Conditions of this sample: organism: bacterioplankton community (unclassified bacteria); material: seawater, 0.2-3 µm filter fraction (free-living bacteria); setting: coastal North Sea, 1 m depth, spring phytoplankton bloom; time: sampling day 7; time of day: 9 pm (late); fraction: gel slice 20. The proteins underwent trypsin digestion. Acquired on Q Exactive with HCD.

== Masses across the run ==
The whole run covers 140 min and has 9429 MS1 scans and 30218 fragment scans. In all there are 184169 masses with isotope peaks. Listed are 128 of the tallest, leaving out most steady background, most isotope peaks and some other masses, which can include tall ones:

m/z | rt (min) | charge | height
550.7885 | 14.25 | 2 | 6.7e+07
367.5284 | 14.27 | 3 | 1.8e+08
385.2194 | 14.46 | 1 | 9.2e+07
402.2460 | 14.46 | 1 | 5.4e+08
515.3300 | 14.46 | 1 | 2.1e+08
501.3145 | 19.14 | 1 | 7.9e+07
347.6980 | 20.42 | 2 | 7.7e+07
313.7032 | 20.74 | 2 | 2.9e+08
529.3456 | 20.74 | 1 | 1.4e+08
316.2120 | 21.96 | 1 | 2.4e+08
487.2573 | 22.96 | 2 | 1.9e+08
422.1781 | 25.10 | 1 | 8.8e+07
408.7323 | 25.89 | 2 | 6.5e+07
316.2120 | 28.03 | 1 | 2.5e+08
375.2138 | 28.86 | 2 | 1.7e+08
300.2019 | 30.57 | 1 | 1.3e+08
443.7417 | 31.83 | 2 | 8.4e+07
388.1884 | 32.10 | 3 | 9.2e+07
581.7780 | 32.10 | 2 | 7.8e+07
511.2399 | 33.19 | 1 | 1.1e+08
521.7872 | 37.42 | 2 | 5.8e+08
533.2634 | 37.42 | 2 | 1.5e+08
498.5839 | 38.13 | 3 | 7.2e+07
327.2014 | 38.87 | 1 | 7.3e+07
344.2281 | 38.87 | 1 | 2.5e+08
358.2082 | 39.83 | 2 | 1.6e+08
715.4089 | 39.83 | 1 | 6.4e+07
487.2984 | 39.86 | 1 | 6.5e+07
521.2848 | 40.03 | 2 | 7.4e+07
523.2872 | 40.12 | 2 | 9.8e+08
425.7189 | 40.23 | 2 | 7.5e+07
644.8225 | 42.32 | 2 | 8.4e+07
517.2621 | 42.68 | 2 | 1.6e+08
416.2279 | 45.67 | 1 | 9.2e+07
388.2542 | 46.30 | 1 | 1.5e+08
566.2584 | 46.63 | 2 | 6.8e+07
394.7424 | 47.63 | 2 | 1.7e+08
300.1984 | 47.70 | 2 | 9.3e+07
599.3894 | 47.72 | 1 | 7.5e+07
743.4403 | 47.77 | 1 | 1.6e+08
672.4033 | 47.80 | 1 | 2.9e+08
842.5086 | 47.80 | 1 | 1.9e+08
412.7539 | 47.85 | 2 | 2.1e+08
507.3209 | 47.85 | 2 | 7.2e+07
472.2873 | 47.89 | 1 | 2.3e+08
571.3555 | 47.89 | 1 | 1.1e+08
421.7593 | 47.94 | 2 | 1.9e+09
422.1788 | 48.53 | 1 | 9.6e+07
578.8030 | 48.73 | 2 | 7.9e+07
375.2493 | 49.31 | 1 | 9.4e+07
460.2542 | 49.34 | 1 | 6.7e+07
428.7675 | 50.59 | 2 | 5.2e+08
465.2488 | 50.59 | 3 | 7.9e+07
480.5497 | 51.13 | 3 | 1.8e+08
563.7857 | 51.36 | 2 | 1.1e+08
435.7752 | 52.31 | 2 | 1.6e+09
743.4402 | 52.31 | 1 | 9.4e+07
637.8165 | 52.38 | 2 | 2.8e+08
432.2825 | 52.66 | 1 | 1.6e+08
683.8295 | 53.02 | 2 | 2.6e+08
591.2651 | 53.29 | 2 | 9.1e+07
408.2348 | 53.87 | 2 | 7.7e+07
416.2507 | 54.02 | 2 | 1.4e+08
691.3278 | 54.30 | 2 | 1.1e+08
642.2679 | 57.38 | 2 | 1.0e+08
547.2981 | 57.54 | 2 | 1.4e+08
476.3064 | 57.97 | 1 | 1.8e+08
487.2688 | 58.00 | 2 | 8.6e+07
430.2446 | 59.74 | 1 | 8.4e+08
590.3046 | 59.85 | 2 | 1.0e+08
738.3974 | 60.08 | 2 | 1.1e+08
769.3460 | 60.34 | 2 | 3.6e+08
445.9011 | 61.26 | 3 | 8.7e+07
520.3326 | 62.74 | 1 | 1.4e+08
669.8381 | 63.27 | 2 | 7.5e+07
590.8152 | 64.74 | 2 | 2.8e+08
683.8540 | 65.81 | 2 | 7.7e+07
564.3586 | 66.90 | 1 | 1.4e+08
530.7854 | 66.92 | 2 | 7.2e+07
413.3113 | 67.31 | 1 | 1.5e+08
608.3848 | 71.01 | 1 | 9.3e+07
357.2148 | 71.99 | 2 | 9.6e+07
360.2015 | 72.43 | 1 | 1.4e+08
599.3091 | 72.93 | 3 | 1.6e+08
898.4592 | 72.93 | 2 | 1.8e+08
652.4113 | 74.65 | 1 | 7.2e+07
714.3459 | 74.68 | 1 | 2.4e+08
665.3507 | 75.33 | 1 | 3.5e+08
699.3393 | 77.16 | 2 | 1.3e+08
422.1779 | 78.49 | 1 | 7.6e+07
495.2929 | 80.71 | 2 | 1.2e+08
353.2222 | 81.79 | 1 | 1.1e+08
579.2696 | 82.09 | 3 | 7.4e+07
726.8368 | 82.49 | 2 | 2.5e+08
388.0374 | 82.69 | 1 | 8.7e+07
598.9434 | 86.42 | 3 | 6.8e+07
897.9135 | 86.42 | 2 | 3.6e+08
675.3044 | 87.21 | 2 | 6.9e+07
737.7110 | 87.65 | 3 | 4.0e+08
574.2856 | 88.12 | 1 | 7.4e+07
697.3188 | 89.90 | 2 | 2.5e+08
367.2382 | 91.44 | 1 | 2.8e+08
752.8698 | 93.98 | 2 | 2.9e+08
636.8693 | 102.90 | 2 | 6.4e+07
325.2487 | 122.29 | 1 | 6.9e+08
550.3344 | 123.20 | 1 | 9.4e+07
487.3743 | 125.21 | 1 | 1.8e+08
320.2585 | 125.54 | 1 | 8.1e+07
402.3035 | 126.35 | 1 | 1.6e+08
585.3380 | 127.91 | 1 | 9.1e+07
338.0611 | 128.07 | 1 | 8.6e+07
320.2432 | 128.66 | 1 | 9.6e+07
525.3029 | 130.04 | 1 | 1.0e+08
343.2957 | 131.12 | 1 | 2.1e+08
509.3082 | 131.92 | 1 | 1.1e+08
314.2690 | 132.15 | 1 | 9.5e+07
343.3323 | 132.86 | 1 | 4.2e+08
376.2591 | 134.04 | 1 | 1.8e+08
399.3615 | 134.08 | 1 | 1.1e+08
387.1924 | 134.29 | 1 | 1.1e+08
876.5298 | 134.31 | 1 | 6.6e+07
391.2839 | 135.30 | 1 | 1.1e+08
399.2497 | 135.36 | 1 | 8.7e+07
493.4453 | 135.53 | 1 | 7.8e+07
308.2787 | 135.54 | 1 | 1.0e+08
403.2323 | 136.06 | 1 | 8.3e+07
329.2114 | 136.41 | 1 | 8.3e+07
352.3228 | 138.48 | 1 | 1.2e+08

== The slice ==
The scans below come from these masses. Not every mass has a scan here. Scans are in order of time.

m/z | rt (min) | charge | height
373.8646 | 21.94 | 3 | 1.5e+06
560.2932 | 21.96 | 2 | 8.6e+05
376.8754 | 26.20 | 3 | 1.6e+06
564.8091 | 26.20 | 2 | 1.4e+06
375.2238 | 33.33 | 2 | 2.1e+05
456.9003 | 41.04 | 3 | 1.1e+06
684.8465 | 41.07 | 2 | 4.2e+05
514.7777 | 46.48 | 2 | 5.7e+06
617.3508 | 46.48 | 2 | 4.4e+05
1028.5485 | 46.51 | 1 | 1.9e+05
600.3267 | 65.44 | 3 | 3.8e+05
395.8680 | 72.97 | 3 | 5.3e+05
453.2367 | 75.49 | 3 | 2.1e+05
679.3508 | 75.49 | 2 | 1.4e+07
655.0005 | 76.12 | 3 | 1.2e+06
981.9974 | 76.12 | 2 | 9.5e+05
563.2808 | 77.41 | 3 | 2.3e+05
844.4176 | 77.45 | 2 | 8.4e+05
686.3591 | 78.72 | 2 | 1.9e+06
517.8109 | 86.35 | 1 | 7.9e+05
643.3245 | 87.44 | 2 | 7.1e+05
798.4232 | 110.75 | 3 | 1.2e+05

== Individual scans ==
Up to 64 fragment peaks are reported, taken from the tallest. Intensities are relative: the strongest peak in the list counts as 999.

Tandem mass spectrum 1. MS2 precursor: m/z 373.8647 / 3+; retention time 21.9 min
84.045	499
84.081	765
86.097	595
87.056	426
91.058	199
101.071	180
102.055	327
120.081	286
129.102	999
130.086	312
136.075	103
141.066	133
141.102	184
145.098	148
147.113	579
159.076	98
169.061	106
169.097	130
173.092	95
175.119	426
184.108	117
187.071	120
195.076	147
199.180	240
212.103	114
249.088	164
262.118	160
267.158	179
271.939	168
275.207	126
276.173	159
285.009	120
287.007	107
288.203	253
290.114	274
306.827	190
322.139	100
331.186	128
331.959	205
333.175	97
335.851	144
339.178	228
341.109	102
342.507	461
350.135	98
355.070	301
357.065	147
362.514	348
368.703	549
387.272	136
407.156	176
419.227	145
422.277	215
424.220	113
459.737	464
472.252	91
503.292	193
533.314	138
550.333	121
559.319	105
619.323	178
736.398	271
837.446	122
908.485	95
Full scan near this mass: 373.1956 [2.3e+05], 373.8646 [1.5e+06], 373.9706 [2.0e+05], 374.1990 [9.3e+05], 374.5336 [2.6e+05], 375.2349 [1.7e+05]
Possible sequences:
* NPATGEQFKK, probability 0.99
Ion assignments:
E-H2O immonium	84.045
K-NH3 immonium	84.081
a1	87.056
Q immonium	101.071
E immonium	102.055
F immonium	120.081
y1-H2O	129.102
y1-NH3	130.086
y1	147.113
a2	184.108
b2-NH3	195.076
b2	212.103
y4-NH3 2+	267.158
y2	275.207
y5-H2O 2+	331.186
y9 3+	335.851
y6 2+	368.703
y7 2+	419.227
y3	422.277
y4	550.333
y6	736.398
y7	837.446
y8	908.485

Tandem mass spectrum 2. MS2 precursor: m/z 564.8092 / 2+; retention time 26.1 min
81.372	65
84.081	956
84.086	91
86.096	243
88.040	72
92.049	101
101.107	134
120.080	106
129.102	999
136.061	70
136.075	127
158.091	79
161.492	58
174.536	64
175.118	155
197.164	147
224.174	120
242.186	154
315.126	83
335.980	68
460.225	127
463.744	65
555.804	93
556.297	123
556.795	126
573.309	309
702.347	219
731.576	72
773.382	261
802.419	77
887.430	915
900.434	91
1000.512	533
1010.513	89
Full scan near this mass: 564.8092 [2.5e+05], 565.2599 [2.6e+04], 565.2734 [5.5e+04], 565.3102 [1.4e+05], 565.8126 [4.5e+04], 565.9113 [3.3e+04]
Possible sequences:
* KLNAEINNGR, probability 0.99
Ion assignments:
K-NH3 immonium	84.081
L/I immonium	86.096
a1	101.107
y1-NH3	158.091
y1	175.118
b2-H2O	224.174
b2	242.186
internal NAE	315.126
y4	460.225
parent-H2O 2+	555.804
parent-NH3 2+	556.297
parent-NH3 2+ isotope	556.795
y5	573.309
y6	702.347
y7	773.382
y8	887.430
y9	1000.512

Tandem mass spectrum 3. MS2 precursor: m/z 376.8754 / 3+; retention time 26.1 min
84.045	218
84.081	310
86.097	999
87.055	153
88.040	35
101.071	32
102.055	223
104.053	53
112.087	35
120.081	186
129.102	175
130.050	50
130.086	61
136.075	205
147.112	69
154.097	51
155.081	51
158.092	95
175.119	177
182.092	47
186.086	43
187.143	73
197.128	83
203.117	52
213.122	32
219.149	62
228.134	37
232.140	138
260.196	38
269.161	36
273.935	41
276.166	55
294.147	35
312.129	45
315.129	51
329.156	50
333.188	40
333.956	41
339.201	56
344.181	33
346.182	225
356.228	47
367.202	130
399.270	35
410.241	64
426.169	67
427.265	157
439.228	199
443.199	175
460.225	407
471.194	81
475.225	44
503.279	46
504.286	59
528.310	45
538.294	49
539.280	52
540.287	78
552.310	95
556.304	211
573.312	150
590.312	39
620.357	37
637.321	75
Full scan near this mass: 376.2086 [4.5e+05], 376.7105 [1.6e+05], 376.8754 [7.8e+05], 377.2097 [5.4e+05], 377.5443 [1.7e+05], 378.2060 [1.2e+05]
The same neutral mass as scan 2, at another charge and at about the same time. Recurring here: that scan's y1, y4 and y5.
Possible sequences:
* KLNAEINNGR, probability 0.99
Ion assignments:
E-H2O immonium	84.045
K-NH3 immonium	84.081
L/I immonium	86.097
N immonium	87.055
E immonium	102.055
R-NH3 immonium	112.087
y1-NH3	158.092
y1	175.119
internal NA	186.086
internal LN	228.134
y2	232.140
internal NAE	315.129
y3-NH3	329.156
b3-NH3	339.201
y3	346.182
b3	356.228
a4	399.270
b4-NH3	410.241
b4	427.265
y4-NH3	443.199
y4	460.225
a5	528.310
b5-H2O	538.294
b5-NH3	539.280
b5	556.304
y5	573.312

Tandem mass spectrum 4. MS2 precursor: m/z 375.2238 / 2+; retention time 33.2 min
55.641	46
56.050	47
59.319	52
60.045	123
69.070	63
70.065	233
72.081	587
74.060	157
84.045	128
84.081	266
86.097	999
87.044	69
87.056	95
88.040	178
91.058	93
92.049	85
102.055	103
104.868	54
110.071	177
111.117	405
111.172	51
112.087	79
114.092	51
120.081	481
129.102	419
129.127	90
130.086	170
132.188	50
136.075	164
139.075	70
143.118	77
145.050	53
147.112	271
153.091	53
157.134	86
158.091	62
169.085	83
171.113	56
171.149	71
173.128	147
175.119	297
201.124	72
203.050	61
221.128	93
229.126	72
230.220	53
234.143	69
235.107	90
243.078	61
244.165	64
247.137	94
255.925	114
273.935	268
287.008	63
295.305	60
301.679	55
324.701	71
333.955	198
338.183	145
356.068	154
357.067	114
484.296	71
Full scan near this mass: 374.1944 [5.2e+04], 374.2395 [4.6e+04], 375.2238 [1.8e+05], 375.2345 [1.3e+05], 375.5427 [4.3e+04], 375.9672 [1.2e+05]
Possible sequences: not identified

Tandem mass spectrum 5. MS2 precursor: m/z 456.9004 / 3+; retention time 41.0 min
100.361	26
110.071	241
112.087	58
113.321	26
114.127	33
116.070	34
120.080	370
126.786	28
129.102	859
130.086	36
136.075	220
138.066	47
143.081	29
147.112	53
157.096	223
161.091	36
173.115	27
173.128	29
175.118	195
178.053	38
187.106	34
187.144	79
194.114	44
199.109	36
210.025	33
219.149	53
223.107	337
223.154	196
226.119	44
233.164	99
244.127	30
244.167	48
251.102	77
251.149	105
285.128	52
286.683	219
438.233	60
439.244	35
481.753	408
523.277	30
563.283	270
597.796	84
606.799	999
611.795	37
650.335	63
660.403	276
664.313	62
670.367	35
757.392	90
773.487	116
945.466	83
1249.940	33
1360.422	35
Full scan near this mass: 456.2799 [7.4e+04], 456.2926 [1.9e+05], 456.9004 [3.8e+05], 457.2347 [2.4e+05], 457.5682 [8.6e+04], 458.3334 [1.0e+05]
Possible sequences:
* GVSYSTSDIQRR, probability 0.99
Ion assignments:
R-NH3 immonium	112.087
a2	129.102
Y immonium	136.075
b2	157.096
y1	175.118
internal VS	187.106
internal SY-CO	223.107
b3-H2O	226.119
b3	244.127
internal SY	251.102
y4 2+	286.683
y7 2+	438.233
y8 2+	481.753
y9 2+	563.283
b11 2+	597.796
y10 2+	606.799
y5-NH3	670.367
y6-NH3	757.392
y8-NH3	945.466

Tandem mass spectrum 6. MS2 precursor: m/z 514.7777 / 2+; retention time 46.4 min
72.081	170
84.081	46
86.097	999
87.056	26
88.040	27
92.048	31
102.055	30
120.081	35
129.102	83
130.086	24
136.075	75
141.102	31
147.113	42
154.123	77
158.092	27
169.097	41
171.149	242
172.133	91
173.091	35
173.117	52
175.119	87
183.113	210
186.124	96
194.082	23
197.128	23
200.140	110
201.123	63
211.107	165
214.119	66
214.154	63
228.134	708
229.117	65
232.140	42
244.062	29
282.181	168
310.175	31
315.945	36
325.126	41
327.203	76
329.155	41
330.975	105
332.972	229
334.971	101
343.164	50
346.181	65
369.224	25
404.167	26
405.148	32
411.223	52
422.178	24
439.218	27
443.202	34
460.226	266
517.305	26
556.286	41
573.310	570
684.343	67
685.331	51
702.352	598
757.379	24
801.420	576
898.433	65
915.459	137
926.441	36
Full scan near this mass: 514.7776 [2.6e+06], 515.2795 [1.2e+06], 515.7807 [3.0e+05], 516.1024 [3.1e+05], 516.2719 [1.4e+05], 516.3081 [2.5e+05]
Possible sequences:
* LNVELNNGR, probability 0.99
Ion assignments:
V immonium	72.081
L/I immonium	86.097
N immonium	87.056
E immonium	102.055
y1-NH3	158.092
y1	175.119
internal NV-CO	186.124
a2	200.140
internal VE-CO	201.123
b2-NH3	211.107
internal NV	214.119
b2	228.134
internal VE	229.117
y2	232.140
b3-NH3	310.175
b3	327.203
y3-NH3	329.155
y6-NH3 2+	343.164
y3	346.181
b4-NH3	439.218
y4-NH3	443.202
y4	460.226
y5-NH3	556.286
y5	573.310
y6-H2O	684.343
y6-NH3	685.331
y6	702.352
y7	801.420
y8-NH3	898.433
y8	915.459

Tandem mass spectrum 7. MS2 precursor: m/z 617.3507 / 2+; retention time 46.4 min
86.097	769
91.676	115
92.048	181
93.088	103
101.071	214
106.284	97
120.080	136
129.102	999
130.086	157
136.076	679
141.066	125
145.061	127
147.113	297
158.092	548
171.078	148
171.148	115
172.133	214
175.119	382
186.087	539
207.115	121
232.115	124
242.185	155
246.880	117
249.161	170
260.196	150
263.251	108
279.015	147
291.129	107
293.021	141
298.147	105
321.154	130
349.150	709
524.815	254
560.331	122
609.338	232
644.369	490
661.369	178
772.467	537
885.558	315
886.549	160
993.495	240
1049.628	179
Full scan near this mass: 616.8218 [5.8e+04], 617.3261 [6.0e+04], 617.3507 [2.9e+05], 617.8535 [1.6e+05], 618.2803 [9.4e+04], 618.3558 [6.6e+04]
Possible sequences:
* NAYLKAANQLK, probability 0.99
Ion assignments:
L/I immonium	86.097
Q immonium	101.071
y1-H2O	129.102
y1-NH3	130.086
Y immonium	136.076
y1	147.113
a2	158.092
b2	186.087
y2-H2O	242.185
y2	260.196
a3	321.154
b3	349.150
y9 2+	524.815
y10 2+	560.331
y6	644.369
b6	661.369
y7	772.467
y8	885.558

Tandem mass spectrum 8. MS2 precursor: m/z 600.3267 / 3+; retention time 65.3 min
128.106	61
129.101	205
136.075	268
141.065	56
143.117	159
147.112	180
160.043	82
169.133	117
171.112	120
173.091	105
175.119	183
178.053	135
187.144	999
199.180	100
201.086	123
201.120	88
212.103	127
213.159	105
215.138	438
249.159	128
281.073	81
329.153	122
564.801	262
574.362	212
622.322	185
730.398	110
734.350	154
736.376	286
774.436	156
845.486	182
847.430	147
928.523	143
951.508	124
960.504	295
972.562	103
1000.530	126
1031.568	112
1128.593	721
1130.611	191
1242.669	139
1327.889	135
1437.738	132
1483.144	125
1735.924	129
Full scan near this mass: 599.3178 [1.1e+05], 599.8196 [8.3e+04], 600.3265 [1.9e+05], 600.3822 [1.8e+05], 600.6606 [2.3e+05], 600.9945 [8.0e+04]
Possible sequences:
* TLIGATNPADAAEGTIRK, probability 0.99
Ion assignments:
y1-H2O	129.101
internal IG-CO	143.117
y1	147.112
internal IG	171.112
internal AT	173.091
a2	187.144
internal AE	201.086
internal NP	212.103
b2	215.138
y11 2+	564.801
y5	574.362
y15 2+	736.376
y7	774.436
y8	845.486
y9	960.504
y11	1128.593

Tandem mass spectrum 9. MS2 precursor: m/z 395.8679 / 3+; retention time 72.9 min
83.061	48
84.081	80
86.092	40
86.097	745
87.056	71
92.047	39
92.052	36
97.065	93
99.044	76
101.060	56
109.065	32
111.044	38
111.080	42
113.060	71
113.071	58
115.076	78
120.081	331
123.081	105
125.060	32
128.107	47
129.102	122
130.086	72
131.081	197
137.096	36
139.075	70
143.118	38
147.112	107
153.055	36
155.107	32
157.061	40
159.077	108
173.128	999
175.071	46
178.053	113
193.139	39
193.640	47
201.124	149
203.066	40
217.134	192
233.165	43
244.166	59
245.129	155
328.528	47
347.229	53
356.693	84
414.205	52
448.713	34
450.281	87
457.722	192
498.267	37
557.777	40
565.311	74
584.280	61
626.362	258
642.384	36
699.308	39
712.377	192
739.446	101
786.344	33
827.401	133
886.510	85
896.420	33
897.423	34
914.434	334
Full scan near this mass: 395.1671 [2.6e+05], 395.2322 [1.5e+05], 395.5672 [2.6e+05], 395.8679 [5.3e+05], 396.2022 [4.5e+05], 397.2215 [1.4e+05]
Possible sequences:
* ASLSDFDRFK, probability 0.99
Ion assignments:
K-NH3 immonium	84.081
L/I immonium	86.097
F immonium	120.081
y1-H2O	129.102
y1-NH3	130.086
a2	131.081
y1	147.112
b2	159.077
internal SL-CO	173.128
internal SD-CO	175.071
internal SL	201.124
internal SD	203.066
y3-NH3 2+	217.134
a3	244.166
y5 2+	356.693
y6 2+	414.205
y7-H2O 2+	448.713
y3	450.281
y7 2+	457.722
y9 2+	557.777
y4	565.311
y5	712.377
y6	827.401
y7-H2O	896.420
y7-H2O isotope	897.423
y7	914.434

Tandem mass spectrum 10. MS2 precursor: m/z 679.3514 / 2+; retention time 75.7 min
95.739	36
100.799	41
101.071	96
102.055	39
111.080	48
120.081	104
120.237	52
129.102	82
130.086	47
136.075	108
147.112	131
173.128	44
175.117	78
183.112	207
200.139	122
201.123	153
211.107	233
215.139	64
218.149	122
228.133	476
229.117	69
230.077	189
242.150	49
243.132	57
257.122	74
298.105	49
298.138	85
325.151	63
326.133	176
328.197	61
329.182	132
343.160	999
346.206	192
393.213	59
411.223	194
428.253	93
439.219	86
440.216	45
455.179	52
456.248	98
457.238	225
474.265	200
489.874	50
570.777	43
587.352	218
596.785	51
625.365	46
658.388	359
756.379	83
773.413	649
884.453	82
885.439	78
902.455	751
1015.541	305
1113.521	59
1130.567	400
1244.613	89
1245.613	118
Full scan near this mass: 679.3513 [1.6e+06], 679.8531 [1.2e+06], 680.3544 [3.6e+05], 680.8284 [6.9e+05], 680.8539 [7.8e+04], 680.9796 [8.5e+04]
Possible sequences:
* LNDLEDALQQAK, probability 0.99
Ion assignments:
Q immonium	101.071
E immonium	102.055
y1-H2O	129.102
y1-NH3	130.086
y1	147.112
a2	200.139
y2-NH3	201.123
b2-NH3	211.107
internal LE-CO	215.139
y2	218.149
b2	228.133
internal DL	229.117
internal ND	230.077
internal LQ	242.150
internal LE	243.132
internal QQ	257.122
b3-H2O	325.151
b3-NH3	326.133
y3-H2O	328.197
y3-NH3	329.182
b3	343.160
y3	346.206
b4-NH3	439.219
b4	456.248
y4-NH3	457.238
y4	474.265
y5	587.352
y6	658.388
y7-NH3	756.379
y7	773.413
y8-NH3	885.439
y8	902.455
y9	1015.541
y10	1130.567
y11	1244.613
y11 isotope	1245.613

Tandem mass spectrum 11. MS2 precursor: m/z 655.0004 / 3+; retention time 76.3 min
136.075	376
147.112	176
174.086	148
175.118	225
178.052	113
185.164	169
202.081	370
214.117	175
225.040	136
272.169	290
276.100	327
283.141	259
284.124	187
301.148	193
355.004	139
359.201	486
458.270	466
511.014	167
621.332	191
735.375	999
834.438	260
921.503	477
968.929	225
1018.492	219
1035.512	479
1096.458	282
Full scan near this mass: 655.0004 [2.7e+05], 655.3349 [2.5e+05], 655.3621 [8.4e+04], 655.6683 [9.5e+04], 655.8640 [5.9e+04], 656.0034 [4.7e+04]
Possible sequences:
* NSVGGVATEINSVNYVSPR, probability 0.99
Ion assignments:
Y immonium	136.075
a2	174.086
y1	175.118
b2	202.081
internal VN	214.117
y2	272.169
b3-H2O	283.141
b3-NH3	284.124
b3	301.148
y3	359.201
y4	458.270
y5	621.332
y6	735.375
y7	834.438
y9-NH3	1018.492
y9	1035.512

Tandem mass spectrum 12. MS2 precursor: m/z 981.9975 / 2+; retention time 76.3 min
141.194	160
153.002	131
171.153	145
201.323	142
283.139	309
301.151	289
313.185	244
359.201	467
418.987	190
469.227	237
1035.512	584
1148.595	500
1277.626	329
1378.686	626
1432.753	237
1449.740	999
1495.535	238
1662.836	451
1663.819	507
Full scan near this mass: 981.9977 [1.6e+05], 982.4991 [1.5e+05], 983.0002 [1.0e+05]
The same neutral mass as scan 11, at another charge and at about the same time. Shared peaks include scan 11's b3, y3 and y9.
Possible sequences:
* NSVGGVATEINSVNYVSPR, probability 0.90
Ion assignments:
b3-H2O	283.139
b3	301.151
internal VGGV	313.185
y3	359.201
y9	1035.512
y10	1148.595
y11	1277.626
y12	1378.686
y13	1449.740
y16	1662.836

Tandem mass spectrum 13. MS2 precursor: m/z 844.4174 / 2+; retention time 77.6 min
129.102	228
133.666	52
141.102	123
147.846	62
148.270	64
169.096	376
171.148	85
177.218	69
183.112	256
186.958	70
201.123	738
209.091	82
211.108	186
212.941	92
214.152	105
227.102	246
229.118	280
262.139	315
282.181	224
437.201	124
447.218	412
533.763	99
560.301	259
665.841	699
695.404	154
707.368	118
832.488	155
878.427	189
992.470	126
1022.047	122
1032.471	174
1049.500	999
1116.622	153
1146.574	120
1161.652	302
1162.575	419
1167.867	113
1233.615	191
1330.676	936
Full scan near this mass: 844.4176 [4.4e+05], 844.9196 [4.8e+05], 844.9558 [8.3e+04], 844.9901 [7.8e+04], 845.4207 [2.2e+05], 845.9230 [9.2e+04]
Possible sequences:
* EVEPALGNGNFLGQKD, probability 0.99
Ion assignments:
internal PA-CO	141.102
internal PA	169.096
a2	201.123
internal EP-H2O	209.091
b2-H2O	211.108
internal EP	227.102
b2	229.118
y2	262.139
internal PAL	282.181
b4-H2O	437.201
y4	447.218
y5	560.301
y13 2+	665.841
y6	707.368
y8	878.427
y9	992.470
y10-NH3	1032.471
y10	1049.500
y11	1162.575
y12	1233.615
y13	1330.676

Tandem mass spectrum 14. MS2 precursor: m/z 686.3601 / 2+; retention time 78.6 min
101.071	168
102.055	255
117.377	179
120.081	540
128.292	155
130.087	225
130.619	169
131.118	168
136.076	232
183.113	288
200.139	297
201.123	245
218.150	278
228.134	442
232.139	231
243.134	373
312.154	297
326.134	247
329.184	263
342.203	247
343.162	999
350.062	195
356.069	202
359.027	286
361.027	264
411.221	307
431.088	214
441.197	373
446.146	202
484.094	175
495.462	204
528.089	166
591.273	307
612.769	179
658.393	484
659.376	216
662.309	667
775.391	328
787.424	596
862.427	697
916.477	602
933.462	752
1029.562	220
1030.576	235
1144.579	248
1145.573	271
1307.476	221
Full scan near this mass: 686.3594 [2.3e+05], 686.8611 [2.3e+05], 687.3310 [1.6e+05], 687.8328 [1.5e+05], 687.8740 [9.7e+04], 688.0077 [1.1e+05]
Possible sequences: none found

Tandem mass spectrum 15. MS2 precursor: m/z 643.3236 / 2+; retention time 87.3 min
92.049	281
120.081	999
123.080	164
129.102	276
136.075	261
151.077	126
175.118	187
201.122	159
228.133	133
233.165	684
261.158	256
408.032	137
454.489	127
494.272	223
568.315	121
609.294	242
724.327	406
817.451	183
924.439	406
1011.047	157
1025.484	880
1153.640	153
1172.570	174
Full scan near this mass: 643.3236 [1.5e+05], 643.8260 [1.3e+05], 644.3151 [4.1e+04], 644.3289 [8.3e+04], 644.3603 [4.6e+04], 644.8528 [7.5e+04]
Possible sequences:
* LFTSLDDATFR, probability 0.99
Ion assignments:
F immonium	120.081
y1	175.118
internal SL	201.122
a2	233.165
b2	261.158
y4	494.272
y5	609.294
y6	724.327
y8	924.439
y9	1025.484
y10	1172.570

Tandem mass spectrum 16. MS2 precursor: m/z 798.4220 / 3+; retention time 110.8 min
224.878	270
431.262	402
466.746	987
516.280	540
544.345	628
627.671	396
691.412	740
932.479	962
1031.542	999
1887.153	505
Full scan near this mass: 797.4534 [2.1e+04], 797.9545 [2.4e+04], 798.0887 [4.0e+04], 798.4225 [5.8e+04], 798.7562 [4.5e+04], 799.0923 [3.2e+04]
Possible sequences:
* M[Oxidation]LVVEKSINTSYAYSFLGINK, probability 0.35
Ion assignments:
y4	431.262
y5	544.345
y6	691.412

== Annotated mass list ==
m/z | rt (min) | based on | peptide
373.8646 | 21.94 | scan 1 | NPATGEQFKK
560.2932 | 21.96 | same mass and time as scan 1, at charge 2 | NPATGEQFKK
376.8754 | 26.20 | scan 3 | KLNAEINNGR
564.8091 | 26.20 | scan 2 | KLNAEINNGR
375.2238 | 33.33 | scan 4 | unknown
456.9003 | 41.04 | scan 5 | GVSYSTSDIQRR
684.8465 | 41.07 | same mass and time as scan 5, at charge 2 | GVSYSTSDIQRR
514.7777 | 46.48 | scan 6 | LNVELNNGR
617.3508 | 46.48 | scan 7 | NAYLKAANQLK
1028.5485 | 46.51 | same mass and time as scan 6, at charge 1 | LNVELNNGR
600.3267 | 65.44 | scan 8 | TLIGATNPADAAEGTIRK
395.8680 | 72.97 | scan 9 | ASLSDFDRFK
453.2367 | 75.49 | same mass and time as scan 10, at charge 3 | LNDLEDALQQAK
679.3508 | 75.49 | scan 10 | LNDLEDALQQAK
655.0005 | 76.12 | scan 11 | NSVGGVATEINSVNYVSPR
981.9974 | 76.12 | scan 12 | NSVGGVATEINSVNYVSPR
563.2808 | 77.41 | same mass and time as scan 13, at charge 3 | EVEPALGNGNFLGQKD
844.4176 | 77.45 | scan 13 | EVEPALGNGNFLGQKD
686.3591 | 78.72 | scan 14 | unknown
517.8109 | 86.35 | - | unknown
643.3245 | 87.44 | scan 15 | LFTSLDDATFR
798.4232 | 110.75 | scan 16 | M[Oxidation]LVVEKSINTSYAYSFLGINK (only a guess)